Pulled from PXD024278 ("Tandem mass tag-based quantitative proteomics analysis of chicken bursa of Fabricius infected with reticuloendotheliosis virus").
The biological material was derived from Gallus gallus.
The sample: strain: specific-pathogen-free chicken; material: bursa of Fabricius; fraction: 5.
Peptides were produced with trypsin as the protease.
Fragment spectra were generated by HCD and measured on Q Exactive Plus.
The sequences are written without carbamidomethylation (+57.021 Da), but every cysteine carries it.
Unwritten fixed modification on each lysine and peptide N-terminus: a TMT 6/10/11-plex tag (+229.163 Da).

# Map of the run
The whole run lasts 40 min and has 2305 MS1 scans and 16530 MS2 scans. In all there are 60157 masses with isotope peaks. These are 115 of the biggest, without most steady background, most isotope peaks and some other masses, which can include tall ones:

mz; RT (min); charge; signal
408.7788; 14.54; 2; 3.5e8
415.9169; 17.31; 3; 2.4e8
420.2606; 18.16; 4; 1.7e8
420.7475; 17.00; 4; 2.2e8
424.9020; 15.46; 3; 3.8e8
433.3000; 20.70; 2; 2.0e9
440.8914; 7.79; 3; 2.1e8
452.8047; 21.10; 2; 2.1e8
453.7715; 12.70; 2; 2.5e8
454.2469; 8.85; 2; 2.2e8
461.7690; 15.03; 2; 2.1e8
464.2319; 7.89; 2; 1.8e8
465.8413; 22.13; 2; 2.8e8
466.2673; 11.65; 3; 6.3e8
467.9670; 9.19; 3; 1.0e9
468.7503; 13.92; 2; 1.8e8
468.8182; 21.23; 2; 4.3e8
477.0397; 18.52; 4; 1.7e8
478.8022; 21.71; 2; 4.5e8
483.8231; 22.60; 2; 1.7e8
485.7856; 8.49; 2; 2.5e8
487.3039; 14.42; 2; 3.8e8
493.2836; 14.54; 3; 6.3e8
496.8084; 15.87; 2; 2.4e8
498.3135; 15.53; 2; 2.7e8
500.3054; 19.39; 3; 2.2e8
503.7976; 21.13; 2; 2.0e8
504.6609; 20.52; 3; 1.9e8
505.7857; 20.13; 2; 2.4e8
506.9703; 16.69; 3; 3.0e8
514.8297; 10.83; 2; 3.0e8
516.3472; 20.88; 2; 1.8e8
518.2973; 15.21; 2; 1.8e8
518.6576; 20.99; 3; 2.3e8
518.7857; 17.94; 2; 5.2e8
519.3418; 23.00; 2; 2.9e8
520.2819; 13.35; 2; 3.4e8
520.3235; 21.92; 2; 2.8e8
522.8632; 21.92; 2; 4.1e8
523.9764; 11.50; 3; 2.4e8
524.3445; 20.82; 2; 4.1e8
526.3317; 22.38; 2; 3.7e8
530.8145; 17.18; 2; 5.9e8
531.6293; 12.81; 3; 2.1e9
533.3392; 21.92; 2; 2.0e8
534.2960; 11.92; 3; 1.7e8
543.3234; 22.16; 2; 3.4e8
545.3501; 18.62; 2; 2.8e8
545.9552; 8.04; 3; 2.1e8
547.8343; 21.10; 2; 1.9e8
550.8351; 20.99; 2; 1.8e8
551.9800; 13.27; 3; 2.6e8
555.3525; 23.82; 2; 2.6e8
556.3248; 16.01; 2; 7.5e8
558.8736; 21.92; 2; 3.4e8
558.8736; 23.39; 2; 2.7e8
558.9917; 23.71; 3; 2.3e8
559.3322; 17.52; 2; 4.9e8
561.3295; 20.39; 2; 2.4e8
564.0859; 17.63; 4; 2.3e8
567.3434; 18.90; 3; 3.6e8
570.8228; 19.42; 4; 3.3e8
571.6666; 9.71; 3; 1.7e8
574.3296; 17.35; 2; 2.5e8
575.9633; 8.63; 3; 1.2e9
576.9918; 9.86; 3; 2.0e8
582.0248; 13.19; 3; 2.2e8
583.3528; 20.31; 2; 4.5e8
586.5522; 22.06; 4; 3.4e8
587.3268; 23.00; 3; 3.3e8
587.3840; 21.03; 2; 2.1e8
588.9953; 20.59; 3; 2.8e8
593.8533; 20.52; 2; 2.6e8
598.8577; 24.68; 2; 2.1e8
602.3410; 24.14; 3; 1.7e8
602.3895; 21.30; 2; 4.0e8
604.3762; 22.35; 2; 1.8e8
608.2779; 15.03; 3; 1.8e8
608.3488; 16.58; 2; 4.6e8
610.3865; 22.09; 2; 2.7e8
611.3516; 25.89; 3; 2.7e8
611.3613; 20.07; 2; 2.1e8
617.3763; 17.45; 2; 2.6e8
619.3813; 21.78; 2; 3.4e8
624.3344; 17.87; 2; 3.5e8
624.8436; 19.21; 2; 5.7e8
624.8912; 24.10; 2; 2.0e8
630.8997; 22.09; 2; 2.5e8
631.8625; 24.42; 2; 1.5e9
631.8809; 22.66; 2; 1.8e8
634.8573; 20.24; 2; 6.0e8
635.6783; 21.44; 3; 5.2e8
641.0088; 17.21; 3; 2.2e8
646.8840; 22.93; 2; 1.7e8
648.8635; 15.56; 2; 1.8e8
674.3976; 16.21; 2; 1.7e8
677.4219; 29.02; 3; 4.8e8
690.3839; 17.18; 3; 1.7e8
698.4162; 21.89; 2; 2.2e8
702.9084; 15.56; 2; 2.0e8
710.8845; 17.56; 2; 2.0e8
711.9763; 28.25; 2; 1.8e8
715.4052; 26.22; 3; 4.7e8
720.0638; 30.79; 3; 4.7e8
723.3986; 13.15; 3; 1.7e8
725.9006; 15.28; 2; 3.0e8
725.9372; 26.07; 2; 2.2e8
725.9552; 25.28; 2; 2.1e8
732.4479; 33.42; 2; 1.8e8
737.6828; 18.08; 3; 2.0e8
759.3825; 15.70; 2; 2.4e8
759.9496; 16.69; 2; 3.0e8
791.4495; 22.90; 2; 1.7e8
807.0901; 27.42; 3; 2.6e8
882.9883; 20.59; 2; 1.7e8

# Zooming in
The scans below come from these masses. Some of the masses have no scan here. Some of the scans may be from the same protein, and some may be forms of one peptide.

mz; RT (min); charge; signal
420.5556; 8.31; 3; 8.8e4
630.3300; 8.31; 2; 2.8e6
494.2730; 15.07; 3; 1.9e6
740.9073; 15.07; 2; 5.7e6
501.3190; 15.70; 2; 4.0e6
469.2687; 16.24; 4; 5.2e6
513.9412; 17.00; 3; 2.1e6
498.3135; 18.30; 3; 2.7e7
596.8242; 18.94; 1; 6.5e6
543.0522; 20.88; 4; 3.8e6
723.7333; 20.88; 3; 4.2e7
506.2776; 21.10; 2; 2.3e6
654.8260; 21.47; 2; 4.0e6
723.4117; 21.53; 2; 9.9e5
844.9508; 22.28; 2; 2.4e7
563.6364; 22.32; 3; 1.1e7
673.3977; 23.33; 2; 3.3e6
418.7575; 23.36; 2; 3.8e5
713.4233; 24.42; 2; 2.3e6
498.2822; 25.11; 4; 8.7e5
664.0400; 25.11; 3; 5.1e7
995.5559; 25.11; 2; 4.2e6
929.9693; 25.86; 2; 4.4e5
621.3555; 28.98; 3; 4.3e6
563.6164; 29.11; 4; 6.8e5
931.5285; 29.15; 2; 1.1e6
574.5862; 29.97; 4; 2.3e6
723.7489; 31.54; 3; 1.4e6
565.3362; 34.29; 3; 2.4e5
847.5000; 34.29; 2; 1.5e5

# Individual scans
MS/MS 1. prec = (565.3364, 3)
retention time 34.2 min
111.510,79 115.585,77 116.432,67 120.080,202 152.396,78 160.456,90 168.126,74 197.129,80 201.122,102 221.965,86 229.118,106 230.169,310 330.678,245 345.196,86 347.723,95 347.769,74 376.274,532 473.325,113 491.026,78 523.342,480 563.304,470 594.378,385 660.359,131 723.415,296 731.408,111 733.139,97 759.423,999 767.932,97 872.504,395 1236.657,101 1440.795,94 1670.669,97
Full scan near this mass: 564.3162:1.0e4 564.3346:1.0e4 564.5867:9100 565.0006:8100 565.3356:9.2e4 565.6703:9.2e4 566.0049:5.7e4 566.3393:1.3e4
Fragment annotation: 120.080 imm(F), 197.129 PV internal, 201.122 VE-28 internal, 229.118 VE internal, 230.169 tag ion, 345.196 b_1, 376.274 y_1, 523.342 y_2, 563.304 b_3, 594.378 y_3, 660.359 b_4, 723.415 y_4, 759.423 b_5, 872.504 b_6
Best match: DFAPVIVEAFK
Conf.: almost certain

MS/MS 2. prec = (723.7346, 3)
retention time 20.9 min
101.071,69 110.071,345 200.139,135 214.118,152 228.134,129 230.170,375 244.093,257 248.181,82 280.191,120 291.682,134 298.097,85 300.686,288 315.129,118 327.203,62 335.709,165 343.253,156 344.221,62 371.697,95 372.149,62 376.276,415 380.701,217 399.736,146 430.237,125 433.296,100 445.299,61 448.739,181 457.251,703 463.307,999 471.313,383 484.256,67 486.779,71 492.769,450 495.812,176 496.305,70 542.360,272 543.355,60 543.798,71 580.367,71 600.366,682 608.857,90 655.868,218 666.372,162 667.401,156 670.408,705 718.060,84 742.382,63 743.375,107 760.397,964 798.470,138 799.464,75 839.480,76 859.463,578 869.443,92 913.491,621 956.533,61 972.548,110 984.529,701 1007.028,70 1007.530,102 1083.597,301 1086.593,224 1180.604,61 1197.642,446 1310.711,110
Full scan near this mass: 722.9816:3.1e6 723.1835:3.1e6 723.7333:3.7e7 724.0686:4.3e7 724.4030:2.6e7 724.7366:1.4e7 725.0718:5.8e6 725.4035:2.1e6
Fragment annotation: 101.071 imm(Q), 110.071 imm(H), 200.139 NI-28 internal, 214.118 VN internal, 228.134 NI internal, 230.170 tag ion, 244.093 QD internal, 291.682 y_3-18^2+, 298.097 CH internal, 300.686 y_3^2+, 315.129 QDA internal, 327.203 VNI internal, 343.253 b_1, 371.697 y_4-18^2+, 372.149 QQD internal, 376.276 y_1, 380.701 y_4^2+, 430.237 y_5^2+, 445.299 y_2-18, 463.307 y_2, 471.313 b_2, 486.779 y_6^2+, 543.798 y_7^2+, 600.366 y_3, 670.408 b_4, 718.060 p-17^3+, 742.382 y_4-18, 743.375 y_4-17, 760.397 y_4, 798.470 b_5, 859.463 y_5, 913.491 b_6, 956.533 a_7, 972.548 y_6, 984.529 b_7, 1083.597 b_8, 1086.593 y_7, 1180.604 b_9-17, 1197.642 b_9
Best match: LQAQQDAVNIVCHSK
Conf.: almost certain

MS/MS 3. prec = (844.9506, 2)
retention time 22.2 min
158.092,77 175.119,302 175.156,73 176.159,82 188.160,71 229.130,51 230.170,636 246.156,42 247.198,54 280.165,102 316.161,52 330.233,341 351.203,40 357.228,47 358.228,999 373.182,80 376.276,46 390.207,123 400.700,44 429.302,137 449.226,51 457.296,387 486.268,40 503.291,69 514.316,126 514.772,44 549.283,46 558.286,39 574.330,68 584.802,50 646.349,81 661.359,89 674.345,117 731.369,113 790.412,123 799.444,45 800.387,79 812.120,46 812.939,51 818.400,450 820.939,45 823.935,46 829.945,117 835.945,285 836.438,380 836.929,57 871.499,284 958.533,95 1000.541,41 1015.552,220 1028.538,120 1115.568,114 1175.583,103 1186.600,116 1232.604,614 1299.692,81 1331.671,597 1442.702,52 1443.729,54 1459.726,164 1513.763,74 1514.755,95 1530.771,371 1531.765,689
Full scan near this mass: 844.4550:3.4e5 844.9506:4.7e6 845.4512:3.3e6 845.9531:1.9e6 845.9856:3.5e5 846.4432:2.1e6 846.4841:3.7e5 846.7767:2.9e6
Fragment annotation: 158.092 y_1-17, 175.119 y_1, 229.130 y_2-17, 230.170 tag ion, 246.156 y_2, 316.161 y_3-17, 330.233 a_1, 358.228 b_1, 373.182 y_4-17, 390.207 y_4, 429.302 a_2, 457.296 b_2, 486.268 y_5-17, 503.291 y_5, 514.316 b_3, 574.330 y_6, 646.349 a_4, 661.359 y_7, 674.345 b_4, 731.369 b_5, 800.387 b_6-18, 818.400 b_6, 835.945 p-18^2+, 836.438 p-17^2+, 871.499 y_9, 958.533 y_10, 1000.541 a_8, 1015.552 y_11, 1028.538 b_8, 1115.568 b_9, 1175.583 y_12, 1186.600 b_10, 1232.604 y_13, 1299.692 b_11, 1331.671 y_14, 1443.729 b_13
Best match: QVGCGSPLSALGSAR
Conf.: almost certain

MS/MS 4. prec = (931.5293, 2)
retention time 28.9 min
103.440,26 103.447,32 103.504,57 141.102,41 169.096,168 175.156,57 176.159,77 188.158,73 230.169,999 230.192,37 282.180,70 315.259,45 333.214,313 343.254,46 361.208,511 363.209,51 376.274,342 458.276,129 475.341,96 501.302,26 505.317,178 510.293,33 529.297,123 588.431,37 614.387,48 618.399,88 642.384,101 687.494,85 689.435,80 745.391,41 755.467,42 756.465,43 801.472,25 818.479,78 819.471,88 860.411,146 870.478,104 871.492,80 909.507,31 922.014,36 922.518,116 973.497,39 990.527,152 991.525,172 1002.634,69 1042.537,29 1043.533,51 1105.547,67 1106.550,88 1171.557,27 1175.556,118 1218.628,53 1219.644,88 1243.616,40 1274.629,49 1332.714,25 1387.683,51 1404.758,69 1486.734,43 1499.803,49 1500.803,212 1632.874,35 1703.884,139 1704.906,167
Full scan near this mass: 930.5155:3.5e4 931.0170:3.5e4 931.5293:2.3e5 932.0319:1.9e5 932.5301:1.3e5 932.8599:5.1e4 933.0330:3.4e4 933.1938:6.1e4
Fragment annotation: 230.169 tag ion, 315.259 a_1, 343.254 b_1, 376.274 y_1, 458.276 b_2, 475.341 y_2, 588.431 y_3, 687.494 y_4, 745.391 b_5, 860.411 b_6, 922.518 p-18^2+, 973.497 b_7, 1002.634 y_7, 1042.537 b_8-18, 1175.556 b_9, 1274.629 b_10, 1387.683 b_11, 1404.758 y_11
Best match: LN(+0.98)GTEDLSDVIVK
Conf.: almost certain

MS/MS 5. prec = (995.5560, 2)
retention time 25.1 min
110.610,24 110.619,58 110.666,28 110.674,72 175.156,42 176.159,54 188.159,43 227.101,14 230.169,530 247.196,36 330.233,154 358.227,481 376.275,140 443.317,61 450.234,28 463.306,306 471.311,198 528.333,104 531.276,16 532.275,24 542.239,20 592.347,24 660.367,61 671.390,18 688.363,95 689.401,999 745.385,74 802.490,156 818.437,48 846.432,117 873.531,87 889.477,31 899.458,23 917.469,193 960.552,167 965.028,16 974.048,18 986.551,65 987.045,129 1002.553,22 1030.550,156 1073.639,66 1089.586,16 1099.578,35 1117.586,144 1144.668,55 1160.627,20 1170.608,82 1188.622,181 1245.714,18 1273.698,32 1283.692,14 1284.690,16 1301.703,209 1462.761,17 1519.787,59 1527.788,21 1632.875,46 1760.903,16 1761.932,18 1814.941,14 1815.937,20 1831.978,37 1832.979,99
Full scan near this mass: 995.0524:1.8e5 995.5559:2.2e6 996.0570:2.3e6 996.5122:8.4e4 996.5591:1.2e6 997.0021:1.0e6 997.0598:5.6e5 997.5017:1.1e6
Fragment annotation: 227.101 PE internal, 230.169 tag ion, 330.233 a_1, 358.227 b_1, 376.275 y_1, 443.317 a_2, 463.306 y_2, 471.311 b_2, 528.333 b_3, 592.347 y_3, 660.367 a_4, 671.390 y_4-18, 688.363 b_4, 689.401 y_4, 745.385 b_5, 802.490 y_5, 818.437 a_6, 846.432 b_6, 889.477 a_7, 899.458 b_7-18, 917.469 b_7, 960.552 y_7, 986.551 p-18^2+, 987.045 p-17^2+, 1002.553 a_8, 1030.550 b_8, 1073.639 y_8, 1089.586 a_9, 1099.578 b_9-18, 1117.586 b_9, 1144.668 y_9, 1160.627 a_10, 1170.608 b_10-18, 1188.622 b_10, 1245.714 y_10, 1283.692 b_11-18, 1284.690 b_11-18 13C, 1301.703 b_11, 1462.761 y_12, 1519.787 y_13, 1527.788 b_13, 1632.875 y_14
Best match: QLGCGTALSALPESK
Conf.: almost certain

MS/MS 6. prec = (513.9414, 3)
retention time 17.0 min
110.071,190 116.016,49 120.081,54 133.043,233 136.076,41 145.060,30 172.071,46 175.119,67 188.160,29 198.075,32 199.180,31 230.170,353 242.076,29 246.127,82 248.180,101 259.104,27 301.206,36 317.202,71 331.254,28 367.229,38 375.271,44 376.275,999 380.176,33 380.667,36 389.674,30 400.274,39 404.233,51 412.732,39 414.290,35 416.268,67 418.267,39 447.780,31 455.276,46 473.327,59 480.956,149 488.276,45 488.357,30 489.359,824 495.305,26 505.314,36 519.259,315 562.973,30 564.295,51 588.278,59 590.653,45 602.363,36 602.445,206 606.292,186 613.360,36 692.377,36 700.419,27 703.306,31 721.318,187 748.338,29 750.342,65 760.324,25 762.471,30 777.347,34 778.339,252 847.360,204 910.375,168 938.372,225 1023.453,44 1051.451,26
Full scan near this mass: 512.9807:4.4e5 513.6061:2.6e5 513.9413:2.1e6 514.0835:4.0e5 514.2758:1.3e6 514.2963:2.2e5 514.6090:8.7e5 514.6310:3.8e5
Fragment annotation: 133.043 imm(C(cam)), 230.170 tag ion, 317.202 b_1, 376.275 y_1, 404.233 b_2, 489.359 y_2, 519.259 b_3, 588.278 b_4-18, 602.445 y_3, 606.292 b_4, 703.306 b_5-18, 721.318 b_5, 750.342 a_6, 760.324 b_6-18, 762.471 y_4, 778.339 b_6, 910.375 a_7, 938.372 b_7, 1023.453 a_8, 1051.451 b_8
Best match: SSDSN(+0.98)GCLIK
Conf.: almost certain

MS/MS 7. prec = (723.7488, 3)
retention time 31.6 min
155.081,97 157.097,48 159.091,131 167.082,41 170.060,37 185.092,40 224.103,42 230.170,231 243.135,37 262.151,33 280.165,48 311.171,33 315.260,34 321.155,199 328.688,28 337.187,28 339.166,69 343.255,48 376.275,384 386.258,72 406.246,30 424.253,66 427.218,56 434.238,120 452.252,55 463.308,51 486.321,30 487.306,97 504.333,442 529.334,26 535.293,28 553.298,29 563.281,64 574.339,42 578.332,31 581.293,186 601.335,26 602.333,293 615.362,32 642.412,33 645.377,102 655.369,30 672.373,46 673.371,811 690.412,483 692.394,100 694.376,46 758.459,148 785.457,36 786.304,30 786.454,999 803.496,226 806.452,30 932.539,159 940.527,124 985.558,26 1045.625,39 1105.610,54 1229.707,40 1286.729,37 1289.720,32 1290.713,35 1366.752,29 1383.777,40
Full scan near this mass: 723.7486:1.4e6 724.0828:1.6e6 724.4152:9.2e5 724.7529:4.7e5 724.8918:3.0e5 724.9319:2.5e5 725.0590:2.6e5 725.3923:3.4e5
Fragment annotation: 155.081 PG internal, 157.097 PS-28 internal, 159.091 imm(W), 167.082 PS-18 internal, 185.092 PS internal, 230.170 tag ion, 243.135 LE internal, 339.166 PGPS internal, 376.275 y_1, 386.258 b_2, 427.218 PSLE internal, 452.252 PGPSL internal, 486.321 y_2-18, 487.306 y_2-17, 504.333 y_2, 574.339 a_4, 581.293 PGPSLE internal, 602.333 b_4, 615.362 y_8^2+, 645.377 a_5, 673.371 b_5, 690.412 y_3, 692.394 y_10^2+, 758.459 a_6, 786.454 b_6, 803.496 y_4, 932.539 y_5, 940.527 b_8, 1045.625 y_6, 1229.707 y_8, 1286.729 y_9, 1383.777 y_10
Best match: GVSEALPGPSLELWQK
Conf.: almost certain
Apparently also in the isolation window: LWLLDDSK, 2+, precursor 724.43. Ions: 463.308 y_2, 529.334 b_2, 578.332 y_3, 642.412 b_3, 985.558 b_6, 1105.610 y_7

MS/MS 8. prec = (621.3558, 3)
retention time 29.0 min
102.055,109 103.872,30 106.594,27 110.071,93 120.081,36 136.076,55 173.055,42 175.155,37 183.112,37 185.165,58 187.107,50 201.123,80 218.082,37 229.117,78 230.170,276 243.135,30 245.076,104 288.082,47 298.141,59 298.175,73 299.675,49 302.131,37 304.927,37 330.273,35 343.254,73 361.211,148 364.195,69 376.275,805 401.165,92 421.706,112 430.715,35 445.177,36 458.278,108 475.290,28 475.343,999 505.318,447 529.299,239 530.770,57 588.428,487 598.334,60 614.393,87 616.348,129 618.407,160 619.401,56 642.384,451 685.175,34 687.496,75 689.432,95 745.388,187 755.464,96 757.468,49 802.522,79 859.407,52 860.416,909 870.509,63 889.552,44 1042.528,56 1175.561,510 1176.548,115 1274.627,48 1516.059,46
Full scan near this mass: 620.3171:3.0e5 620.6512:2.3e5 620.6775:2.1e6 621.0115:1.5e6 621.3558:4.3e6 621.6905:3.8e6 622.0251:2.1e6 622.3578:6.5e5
The same neutral mass as scan 4, in a different charge state and at about the same time. The peaks in common include scan 4's b_5, b_6, b_9, b_10, y_1, y_2, y_3 and y_4.
Fragment annotation: 102.055 imm(E), 173.055 N(+0.98)G internal, 183.112 LS-18 internal, 201.123 LS internal, 229.117 DL internal, 230.170 tag ion, 245.076 ED internal, 343.254 b_1, 376.275 y_1, 458.278 b_2, 475.343 y_2, 588.428 y_3, 598.334 b_4-18, 616.348 b_4, 687.496 y_4, 745.388 b_5, 802.522 y_5, 860.416 b_6, 889.552 y_6, 1042.528 b_8-18, 1175.561 b_9, 1274.627 b_10
Best match: LN(+0.98)GTEDLSDVIVK
Conf.: almost certain

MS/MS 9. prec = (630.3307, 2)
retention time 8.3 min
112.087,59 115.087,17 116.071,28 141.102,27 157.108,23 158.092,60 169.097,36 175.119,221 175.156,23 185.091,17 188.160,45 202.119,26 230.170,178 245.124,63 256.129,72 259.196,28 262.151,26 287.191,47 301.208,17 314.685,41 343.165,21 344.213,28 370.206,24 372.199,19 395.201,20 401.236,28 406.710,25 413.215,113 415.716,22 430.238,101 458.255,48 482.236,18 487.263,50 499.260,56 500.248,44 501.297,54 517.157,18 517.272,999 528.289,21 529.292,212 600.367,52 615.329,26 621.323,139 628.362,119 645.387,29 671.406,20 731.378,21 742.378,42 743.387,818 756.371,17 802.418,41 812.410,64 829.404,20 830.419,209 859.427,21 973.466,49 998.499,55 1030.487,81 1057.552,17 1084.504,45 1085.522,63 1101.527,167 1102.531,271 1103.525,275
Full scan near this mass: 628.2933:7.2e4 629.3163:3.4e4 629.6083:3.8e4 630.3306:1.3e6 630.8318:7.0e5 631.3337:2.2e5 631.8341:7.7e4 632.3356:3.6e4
Fragment annotation: 112.087 imm(R-17), 141.102 PA-28 internal, 157.108 y_1-18, 158.092 y_1-17, 169.097 PA internal, 175.119 y_1, 185.091 SP internal, 230.170 tag ion, 245.124 y_2-17, 256.129 SPA internal, 259.196 a_1, 262.151 y_2, 287.191 b_1, 344.213 b_2, 401.236 b_3, 413.215 y_4-17, 430.238 y_4, 458.255 b_4, 499.260 y_5-18, 500.248 y_5-17, 501.297 a_5, 517.272 y_5, 529.292 b_5, 600.367 a_6, 621.323 p-18^2+, 628.362 b_6, 743.387 b_7, 812.410 b_8-18, 830.419 b_8, 859.427 y_9, 973.466 y_11, 998.499 b_10
Best match: GGGGAVDSPASR
Conf.: almost certain

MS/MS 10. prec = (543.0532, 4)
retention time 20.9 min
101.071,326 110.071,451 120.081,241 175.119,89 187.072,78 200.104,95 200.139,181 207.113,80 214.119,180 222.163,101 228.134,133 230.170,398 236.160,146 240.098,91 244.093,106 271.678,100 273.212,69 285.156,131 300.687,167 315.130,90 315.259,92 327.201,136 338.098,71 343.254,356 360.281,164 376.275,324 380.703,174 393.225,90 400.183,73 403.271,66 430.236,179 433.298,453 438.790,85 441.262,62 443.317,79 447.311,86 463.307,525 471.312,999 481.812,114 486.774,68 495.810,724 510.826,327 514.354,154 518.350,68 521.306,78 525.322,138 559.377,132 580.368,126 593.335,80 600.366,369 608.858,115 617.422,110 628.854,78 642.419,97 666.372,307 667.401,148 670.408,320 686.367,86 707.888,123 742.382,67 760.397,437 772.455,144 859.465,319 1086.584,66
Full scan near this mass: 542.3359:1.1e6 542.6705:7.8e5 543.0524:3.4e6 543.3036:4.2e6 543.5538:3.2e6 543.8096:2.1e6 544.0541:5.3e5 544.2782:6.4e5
The same neutral mass as scan 2, at another charge and at about the same time. Recurring here: scan 2's y_3, y_3^2+, y_4, y_4^2+, y_5, y_5^2+, y_6^2+ and y_7.
Fragment annotation: 101.071 imm(Q), 110.071 imm(H), 187.072 DA internal, 200.104 QA internal, 200.139 NI-28 internal, 214.119 VN internal, 228.134 NI internal, 230.170 tag ion, 244.093 QD internal, 285.156 AVN internal, 300.687 y_3^2+, 315.130 QDA internal, 315.259 a_1, 327.201 VNI internal, 343.254 b_1, 376.275 y_1, 380.703 y_4^2+, 400.183 DAVN internal, 430.236 y_5^2+, 443.317 a_2, 463.307 y_2, 471.312 b_2, 486.774 y_6^2+, 514.354 a_3, 525.322 b_3-17, 593.335 y_8^2+, 600.366 y_3, 628.854 y_9^2+, 670.408 b_4, 686.367 y_10^2+, 742.382 y_4-18, 760.397 y_4, 859.465 y_5, 1086.584 y_7
Best match: LQAQQDAVNIVCHSK
Conf.: almost certain

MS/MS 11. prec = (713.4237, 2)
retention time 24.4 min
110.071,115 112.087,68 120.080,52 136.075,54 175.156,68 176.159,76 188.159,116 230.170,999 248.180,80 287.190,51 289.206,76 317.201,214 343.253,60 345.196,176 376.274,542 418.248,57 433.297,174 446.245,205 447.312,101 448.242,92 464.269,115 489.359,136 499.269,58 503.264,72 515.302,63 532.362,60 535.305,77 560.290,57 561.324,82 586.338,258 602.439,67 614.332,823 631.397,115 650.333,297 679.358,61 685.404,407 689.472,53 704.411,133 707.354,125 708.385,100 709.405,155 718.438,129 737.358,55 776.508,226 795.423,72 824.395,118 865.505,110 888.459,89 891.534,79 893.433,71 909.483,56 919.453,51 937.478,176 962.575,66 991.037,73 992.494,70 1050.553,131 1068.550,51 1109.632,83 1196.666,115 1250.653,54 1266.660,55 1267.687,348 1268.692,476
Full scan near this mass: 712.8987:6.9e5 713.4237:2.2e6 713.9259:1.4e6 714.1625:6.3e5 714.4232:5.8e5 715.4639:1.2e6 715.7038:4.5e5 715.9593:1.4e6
Fragment annotation: 120.080 imm(F), 230.170 tag ion, 289.206 a_1, 317.201 b_1, 376.274 y_1, 464.269 b_2, 489.359 y_2, 535.305 b_3, 602.439 y_3, 650.333 b_4, 689.472 y_4, 704.411 p-18^2+, 737.358 b_5, 776.508 y_5, 824.395 b_6, 891.534 y_6, 909.483 a_7, 937.478 b_7, 962.575 y_7, 1050.553 b_8, 1109.632 y_8
Best match: SFADSSLIK
Conf.: almost certain

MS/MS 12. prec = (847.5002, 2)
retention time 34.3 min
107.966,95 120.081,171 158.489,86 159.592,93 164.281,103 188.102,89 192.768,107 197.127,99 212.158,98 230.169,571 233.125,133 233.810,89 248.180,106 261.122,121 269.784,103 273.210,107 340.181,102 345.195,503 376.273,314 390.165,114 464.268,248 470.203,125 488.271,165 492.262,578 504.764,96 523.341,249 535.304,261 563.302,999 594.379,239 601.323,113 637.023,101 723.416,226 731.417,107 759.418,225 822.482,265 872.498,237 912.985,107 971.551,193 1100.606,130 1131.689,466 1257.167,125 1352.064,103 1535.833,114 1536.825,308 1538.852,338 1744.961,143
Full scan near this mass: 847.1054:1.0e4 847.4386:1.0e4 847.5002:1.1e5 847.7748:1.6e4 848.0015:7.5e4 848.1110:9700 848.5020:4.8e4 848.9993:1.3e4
Same neutral mass as scan 1, in a different charge state and at about the same time. The peaks in common include scan 1's b_1, b_3, b_5, b_6, y_1, y_2, y_3 and y_4.
Fragment annotation: 120.081 imm(F), 197.127 PV internal, 230.169 tag ion, 345.195 b_1, 376.273 y_1, 464.268 a_2, 492.262 b_2, 523.341 y_2, 535.304 a_3, 563.302 b_3, 594.379 y_3, 723.416 y_4, 759.418 b_5, 822.482 y_5, 872.498 b_6, 1100.606 b_8, 1131.689 y_8
Best match: DFAPVIVEAFK
Conf.: almost certain

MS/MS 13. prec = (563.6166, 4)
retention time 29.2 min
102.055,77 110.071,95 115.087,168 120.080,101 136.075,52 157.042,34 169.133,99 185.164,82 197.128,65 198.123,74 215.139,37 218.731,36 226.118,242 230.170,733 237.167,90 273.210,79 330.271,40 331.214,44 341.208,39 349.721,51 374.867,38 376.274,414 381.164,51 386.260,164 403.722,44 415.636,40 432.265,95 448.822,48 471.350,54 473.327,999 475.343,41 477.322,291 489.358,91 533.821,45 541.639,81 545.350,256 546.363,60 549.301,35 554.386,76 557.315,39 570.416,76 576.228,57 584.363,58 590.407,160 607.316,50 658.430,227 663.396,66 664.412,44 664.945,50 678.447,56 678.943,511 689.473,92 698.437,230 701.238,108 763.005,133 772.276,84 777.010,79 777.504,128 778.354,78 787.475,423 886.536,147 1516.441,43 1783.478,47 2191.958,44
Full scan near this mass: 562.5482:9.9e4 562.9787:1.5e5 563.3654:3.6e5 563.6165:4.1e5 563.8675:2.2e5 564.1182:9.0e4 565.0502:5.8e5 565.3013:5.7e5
Fragment annotation: 102.055 imm(E), 169.133 PV-28 internal, 197.128 PV internal, 198.123 PQ-28 internal, 215.139 TI internal, 226.118 PQ internal, 230.170 tag ion, 237.167 y_2^2+, 331.214 b_1, 341.208 y_4-17^2+, 349.721 y_4^2+, 376.274 y_1, 432.265 b_2, 471.350 IK internal, 473.327 y_2, 545.350 b_3, 554.386 KPV internal, 570.416 VIK internal, 584.363 y_3-17, 658.430 b_4, 678.943 b_8^2+, 698.437 y_4, 777.010 b_10^2+, 787.475 b_5, 886.536 b_6
Best match: TTILEVIKPVPQPK as its M+1 isotope
Conf.: almost certain

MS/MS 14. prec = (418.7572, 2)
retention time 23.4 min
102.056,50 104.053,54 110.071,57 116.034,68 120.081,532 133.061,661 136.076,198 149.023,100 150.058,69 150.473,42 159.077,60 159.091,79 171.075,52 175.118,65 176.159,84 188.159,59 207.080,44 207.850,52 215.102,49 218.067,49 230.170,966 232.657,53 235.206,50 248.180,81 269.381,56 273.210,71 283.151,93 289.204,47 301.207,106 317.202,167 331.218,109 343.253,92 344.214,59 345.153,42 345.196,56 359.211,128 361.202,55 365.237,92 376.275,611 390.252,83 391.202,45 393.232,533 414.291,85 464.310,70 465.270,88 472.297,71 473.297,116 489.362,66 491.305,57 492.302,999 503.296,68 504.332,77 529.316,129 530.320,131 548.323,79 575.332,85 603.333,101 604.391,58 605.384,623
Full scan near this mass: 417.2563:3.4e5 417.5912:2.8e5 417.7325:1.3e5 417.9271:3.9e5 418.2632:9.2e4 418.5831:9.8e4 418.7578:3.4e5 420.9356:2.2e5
Fragment annotation: nothing assigned
Best match: no confident match

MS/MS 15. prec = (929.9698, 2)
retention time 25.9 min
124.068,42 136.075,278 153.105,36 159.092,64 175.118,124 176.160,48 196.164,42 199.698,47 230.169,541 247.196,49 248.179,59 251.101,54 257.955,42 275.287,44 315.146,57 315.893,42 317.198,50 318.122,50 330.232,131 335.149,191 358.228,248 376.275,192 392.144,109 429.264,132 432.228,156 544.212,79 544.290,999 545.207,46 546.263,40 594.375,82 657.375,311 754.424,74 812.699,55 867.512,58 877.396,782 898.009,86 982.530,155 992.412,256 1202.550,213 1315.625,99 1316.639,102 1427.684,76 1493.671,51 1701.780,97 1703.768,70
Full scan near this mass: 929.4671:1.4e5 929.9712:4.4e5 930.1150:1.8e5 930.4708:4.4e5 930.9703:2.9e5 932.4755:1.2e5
Fragment annotation: 159.092 imm(W), 175.118 y_1, 230.169 tag ion, 315.146 GWA internal, 318.122 y_2-17, 330.232 a_1, 335.149 y_2, 358.228 b_1, 429.264 b_2, 544.290 b_3, 657.375 b_4, 754.424 b_5, 867.512 b_6, 877.396 y_7, 982.530 b_7, 992.412 y_8, 1202.550 y_10
Best match: QADIPIN(+0.98)GWAVECR
Conf.: almost certain

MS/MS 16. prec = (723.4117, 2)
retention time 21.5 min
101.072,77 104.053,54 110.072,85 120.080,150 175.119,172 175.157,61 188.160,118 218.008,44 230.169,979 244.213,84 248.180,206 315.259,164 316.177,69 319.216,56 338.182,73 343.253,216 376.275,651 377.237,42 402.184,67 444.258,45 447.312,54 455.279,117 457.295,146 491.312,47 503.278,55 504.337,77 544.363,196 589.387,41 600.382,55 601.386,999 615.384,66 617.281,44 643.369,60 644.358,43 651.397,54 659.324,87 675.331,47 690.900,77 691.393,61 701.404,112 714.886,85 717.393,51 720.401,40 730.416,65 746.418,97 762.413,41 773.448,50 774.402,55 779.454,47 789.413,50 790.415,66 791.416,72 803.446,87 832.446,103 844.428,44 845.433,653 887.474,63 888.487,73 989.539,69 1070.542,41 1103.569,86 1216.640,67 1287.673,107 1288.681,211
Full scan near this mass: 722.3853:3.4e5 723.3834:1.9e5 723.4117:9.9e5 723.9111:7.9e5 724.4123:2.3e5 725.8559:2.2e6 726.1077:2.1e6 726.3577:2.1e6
Fragment annotation: 101.072 imm(Q), 230.169 tag ion, 315.259 a_1, 343.253 b_1, 376.275 y_1, 457.295 b_2, 504.337 y_2, 601.386 y_3, 615.384 a_3, 643.369 b_3, 714.886 p-17^2+, 730.416 b_4, 803.446 y_5, 845.433 b_5, 989.539 y_6, 1070.542 b_7, 1103.569 y_7
Best match: INWSDPQK
Conf.: almost certain

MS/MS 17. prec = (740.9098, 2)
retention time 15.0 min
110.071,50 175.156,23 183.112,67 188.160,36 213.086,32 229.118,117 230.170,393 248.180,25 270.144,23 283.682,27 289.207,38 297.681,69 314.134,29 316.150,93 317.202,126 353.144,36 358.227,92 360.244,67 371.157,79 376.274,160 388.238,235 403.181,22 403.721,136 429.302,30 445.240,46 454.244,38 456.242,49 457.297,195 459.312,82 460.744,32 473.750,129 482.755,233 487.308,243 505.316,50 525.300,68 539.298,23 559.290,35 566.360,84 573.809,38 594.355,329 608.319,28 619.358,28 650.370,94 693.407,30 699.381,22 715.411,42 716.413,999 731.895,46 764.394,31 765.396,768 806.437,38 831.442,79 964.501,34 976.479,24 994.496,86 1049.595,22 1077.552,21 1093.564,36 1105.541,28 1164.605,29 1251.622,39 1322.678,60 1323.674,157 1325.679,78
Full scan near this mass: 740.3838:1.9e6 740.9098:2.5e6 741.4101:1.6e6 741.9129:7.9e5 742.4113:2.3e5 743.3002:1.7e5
Fragment annotation: 213.086 DP internal, 230.170 tag ion, 289.207 a_1, 317.202 b_1, 360.244 a_2, 376.274 y_1, 388.238 b_2, 459.312 a_3, 487.308 b_3, 505.316 y_2, 573.809 y_8-18^2+, 619.358 y_3, 650.370 b_4, 699.381 y_4-17, 716.413 y_4, 731.895 p-18^2+, 765.396 b_5, 831.442 y_5, 976.479 b_7, 994.496 y_6, 1093.564 y_7, 1105.541 b_8, 1164.605 y_8
Best match: SAVYDPNEK
Conf.: highly likely

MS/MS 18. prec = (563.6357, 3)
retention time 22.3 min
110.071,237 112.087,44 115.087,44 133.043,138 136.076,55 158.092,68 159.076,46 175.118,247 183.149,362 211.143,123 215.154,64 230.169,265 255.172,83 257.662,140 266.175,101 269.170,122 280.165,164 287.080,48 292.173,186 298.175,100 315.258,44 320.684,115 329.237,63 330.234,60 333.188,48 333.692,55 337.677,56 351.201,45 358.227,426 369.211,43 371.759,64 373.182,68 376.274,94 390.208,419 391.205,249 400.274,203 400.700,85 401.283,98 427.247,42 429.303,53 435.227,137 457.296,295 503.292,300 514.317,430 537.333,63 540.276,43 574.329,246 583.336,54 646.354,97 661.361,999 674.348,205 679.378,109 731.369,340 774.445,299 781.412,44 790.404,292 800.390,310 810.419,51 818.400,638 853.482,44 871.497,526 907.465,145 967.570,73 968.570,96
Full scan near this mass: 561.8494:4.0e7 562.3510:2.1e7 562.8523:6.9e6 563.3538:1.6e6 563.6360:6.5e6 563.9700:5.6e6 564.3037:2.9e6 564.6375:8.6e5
Same neutral mass as scan 3, at another charge and at about the same time. The peaks in common include that scan's b_5, b_6, y_1, y_4, y_5, y_6, y_7 and y_9.
Fragment annotation: 112.087 imm(R-17), 133.043 imm(C(cam)), 158.092 y_1-17, 159.076 SA internal, 175.118 y_1, 183.149 PL-28 internal, 211.143 PL internal, 230.169 tag ion, 280.165 SPL-18 internal, 298.175 SPL internal, 330.234 a_1, 333.188 y_3, 358.227 b_1, 369.211 PLSA internal, 373.182 y_4-17, 390.208 y_4, 427.247 y_9-18^2+, 429.303 a_2, 457.296 b_2, 503.292 y_5, 514.317 b_3, 574.329 y_6, 646.354 a_4, 661.361 y_7, 674.348 b_4, 731.369 b_5, 774.445 y_8, 790.404 a_6, 800.390 b_6-18, 818.400 b_6, 853.482 y_9-18, 871.497 y_9
Best match: QVGCGSPLSALGSAR
Conf.: almost certain

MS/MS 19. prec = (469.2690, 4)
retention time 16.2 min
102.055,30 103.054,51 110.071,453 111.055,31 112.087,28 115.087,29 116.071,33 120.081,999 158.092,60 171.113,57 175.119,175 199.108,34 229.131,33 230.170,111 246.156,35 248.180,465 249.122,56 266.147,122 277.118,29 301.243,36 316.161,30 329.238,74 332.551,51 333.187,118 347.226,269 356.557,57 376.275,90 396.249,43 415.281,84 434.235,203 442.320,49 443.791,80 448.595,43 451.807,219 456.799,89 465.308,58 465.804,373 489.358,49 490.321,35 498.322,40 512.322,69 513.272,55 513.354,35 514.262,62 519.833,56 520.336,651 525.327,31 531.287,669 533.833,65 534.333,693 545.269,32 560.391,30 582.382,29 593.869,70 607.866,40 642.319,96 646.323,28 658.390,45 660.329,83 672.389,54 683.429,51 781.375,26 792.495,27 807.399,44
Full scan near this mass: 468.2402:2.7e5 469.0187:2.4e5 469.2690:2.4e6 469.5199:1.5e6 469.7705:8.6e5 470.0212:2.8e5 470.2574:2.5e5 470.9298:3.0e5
Fragment annotation: nothing assigned
Best match: none found

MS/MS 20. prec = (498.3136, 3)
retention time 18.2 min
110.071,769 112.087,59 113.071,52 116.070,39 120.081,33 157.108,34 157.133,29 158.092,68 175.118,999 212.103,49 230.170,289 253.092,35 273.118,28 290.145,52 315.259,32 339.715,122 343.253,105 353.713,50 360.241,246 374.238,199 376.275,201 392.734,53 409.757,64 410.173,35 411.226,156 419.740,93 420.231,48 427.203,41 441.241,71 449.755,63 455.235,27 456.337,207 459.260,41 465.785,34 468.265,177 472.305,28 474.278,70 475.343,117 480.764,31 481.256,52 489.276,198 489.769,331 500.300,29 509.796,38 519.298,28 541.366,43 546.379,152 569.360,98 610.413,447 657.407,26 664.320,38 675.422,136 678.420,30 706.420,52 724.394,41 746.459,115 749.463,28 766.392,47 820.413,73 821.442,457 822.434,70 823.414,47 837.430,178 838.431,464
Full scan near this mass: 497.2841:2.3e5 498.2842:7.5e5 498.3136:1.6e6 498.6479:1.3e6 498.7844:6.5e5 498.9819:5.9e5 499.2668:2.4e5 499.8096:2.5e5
Fragment annotation: 110.071 imm(H), 230.170 tag ion, 315.259 a_1, 343.253 b_1, 374.238 b_5^2+, 376.275 y_1, 409.757 b_6^2+, 456.337 b_2, 474.278 b_7^2+, 475.343 y_2, 509.796 b_8^2+, 519.298 y_8^2+, 546.379 y_3, 610.413 b_4, 657.407 y_4-18, 675.422 y_4, 746.459 y_5
Best match: LLPGHAEAVK
Conf.: almost certain

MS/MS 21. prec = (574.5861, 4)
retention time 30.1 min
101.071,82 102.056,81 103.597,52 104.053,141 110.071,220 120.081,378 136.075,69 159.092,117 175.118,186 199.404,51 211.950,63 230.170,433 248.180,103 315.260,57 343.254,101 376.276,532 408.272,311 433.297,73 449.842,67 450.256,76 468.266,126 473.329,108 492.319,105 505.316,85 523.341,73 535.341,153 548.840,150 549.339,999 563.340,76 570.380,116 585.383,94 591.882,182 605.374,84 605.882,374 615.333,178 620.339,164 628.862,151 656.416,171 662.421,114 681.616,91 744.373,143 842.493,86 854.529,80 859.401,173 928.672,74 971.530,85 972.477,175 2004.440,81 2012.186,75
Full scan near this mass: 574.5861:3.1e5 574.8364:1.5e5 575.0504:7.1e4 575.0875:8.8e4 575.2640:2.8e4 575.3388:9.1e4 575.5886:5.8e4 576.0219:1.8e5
Fragment annotation: 102.056 imm(E), 110.071 imm(H), 120.081 imm(F), 175.118 y_1, 230.170 tag ion, 408.272 b_3^2+, 450.256 y_4-18, 468.266 y_4, 492.319 b_5^2+, 549.339 b_6^2+, 605.882 b_7^2+, 615.333 y_5, 662.421 b_8^2+, 744.373 y_6, 859.401 y_7, 972.477 y_8
Best match: DLKPANILLDEFGHVR
Conf.: almost certain

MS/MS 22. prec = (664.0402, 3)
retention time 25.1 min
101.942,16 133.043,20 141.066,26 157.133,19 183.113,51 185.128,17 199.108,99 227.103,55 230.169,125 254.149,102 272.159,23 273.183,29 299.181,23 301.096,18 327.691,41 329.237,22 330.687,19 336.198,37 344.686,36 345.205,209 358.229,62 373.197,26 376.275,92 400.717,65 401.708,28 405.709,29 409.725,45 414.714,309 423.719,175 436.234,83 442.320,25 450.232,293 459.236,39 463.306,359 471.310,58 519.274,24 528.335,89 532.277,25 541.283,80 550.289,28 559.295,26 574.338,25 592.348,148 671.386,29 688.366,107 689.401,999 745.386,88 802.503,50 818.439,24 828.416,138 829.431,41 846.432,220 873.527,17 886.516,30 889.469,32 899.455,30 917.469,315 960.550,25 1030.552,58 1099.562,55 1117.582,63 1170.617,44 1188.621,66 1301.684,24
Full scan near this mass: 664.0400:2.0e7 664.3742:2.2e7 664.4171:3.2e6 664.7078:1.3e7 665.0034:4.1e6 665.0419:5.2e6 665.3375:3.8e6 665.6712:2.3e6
The same neutral mass as scan 5, at another charge and at about the same time. Shared peaks include that scan's b_8, b_9, b_10, y_1, y_2, y_3, y_4 and y_7.
Fragment annotation: 133.043 imm(C(cam)), 157.133 AL-28 internal, 185.128 AL internal, 199.108 PE-28 internal, 227.103 PE internal, 230.169 tag ion, 254.149 ALS-18 internal, 272.159 ALS internal, 336.198 y_4-18^2+, 345.205 y_4^2+, 358.229 b_1, 376.275 y_1, 463.306 y_2, 471.310 b_2, 528.335 b_3, 574.338 y_3-18, 592.348 y_3, 671.386 y_4-18, 688.366 b_4, 689.401 y_4, 745.386 b_5, 818.439 a_6, 828.416 b_6-18, 846.432 b_6, 873.527 y_6, 889.469 a_7, 899.455 b_7-18, 917.469 b_7, 960.550 y_7, 1030.552 b_8, 1099.562 b_9-18, 1117.582 b_9, 1170.617 b_10-18, 1188.621 b_10
Best match: QLGCGTALSALPESK
Conf.: almost certain

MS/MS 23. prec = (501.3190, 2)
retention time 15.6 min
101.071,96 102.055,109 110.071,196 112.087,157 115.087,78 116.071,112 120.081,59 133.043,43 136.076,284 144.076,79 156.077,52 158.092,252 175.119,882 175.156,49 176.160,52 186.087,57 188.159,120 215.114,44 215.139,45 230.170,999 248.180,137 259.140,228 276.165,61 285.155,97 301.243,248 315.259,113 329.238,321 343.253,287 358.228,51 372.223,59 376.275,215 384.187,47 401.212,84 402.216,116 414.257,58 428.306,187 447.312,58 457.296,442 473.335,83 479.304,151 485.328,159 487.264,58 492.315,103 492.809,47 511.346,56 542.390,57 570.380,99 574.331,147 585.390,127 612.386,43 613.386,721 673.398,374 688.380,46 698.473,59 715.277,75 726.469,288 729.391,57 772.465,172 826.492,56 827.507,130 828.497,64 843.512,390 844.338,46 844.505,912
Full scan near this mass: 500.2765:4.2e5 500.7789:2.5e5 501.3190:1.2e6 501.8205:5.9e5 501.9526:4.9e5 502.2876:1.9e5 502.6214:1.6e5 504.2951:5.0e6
Fragment annotation: 101.071 imm(Q), 112.087 imm(R-17), 158.092 y_1-17, 175.119 y_1, 230.170 tag ion, 259.140 y_2-17, 276.165 y_2, 285.155 VGQ internal, 301.243 a_1, 329.238 b_1, 372.223 y_3-17, 428.306 b_2, 485.328 b_3, 492.315 p-18^2+, 492.809 p-17^2+, 574.331 y_5, 585.390 a_4, 613.386 b_4, 673.398 y_6, 698.473 a_5, 726.469 b_5
Best match: VVGQLTR
Conf.: almost certain

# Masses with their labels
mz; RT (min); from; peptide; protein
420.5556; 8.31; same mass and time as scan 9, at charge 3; GGGGAVDSPASR; NCAPH
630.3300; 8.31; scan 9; GGGGAVDSPASR; NCAPH
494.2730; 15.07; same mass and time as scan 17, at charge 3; SAVYDPNEK; PCCA
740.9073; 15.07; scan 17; SAVYDPNEK; PCCA
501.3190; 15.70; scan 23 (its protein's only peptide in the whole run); VVGQLTR; PAWR (rests on one peptide)
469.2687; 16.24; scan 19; not assigned; -
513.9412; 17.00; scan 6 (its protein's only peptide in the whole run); SSDSN(+0.98)GCLIK; VSIG10L (rests on one peptide)
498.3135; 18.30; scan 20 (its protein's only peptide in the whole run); LLPGHAEAVK; GSS (rests on one peptide)
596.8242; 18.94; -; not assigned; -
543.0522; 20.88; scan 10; LQAQQDAVNIVCHSK; 26S proteasome non-ATPase regulatory subunit 4 (Q5ZI14)
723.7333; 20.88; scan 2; LQAQQDAVNIVCHSK; 26S proteasome non-ATPase regulatory subunit 4 (Q5ZI14)
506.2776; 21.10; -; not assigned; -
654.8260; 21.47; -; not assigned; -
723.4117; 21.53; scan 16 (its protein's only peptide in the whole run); INWSDPQK; DER (rests on one peptide)
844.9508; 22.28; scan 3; QVGCGSPLSALGSAR; PIT54
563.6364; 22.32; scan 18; QVGCGSPLSALGSAR; PIT54
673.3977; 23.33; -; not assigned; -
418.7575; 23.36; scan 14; not assigned; -
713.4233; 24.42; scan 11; SFADSSLIK; KNTC1
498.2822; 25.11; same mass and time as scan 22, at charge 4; QLGCGTALSALPESK; PIT54
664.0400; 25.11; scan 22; QLGCGTALSALPESK; PIT54
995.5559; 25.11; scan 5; QLGCGTALSALPESK; PIT54
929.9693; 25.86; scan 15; QADIPIN(+0.98)GWAVECR; PCCA
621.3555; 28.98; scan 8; LN(+0.98)GTEDLSDVIVK; NCAPH
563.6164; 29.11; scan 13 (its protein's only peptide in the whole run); TTILEVIKPVPQPK as its M+1 isotope; VSIG10L (rests on one peptide)
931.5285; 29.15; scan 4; LN(+0.98)GTEDLSDVIVK; NCAPH
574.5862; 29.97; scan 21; DLKPANILLDEFGHVR; G protein-coupled receptor kinase (Q5ZJB8)
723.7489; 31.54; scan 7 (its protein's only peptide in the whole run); GVSEALPGPSLELWQK; ARL6IP4 (rests on one peptide)
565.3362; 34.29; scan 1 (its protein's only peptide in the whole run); DFAPVIVEAFK; RPRD1A (rests on one peptide)
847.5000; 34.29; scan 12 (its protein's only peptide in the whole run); DFAPVIVEAFK; RPRD1A (rests on one peptide)

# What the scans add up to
- Scans 3, 5, 18 and 22: 2 peptides of Soluble scavenger receptor cysteine-rich domain-containing protein SSC5D (PIT54, A0A8V0XEL0). These scans cover residues 327-341 and 437-451 of its 508 residues.
- Scans 4, 8 and 9: 2 peptides of Condensin complex subunit 2 (NCAPH, A0A8V0ZAJ5). These scans cover residues 12-23 and 696-708 of its 729 residues.
- Scans 6 and 13: 2 peptides of V-set and immunoglobulin domain containing 10 like (VSIG10L, A0A8V0YY45). These scans cover residues 115-128 and 132-141 of its 424 residues.
- Scans 15 and 17: 2 peptides of Propionyl-CoA carboxylase alpha chain, mitochondrial (PCCA, A0A8V0XS41). These scans cover residues 38-46 and 371-384 of its 713 residues.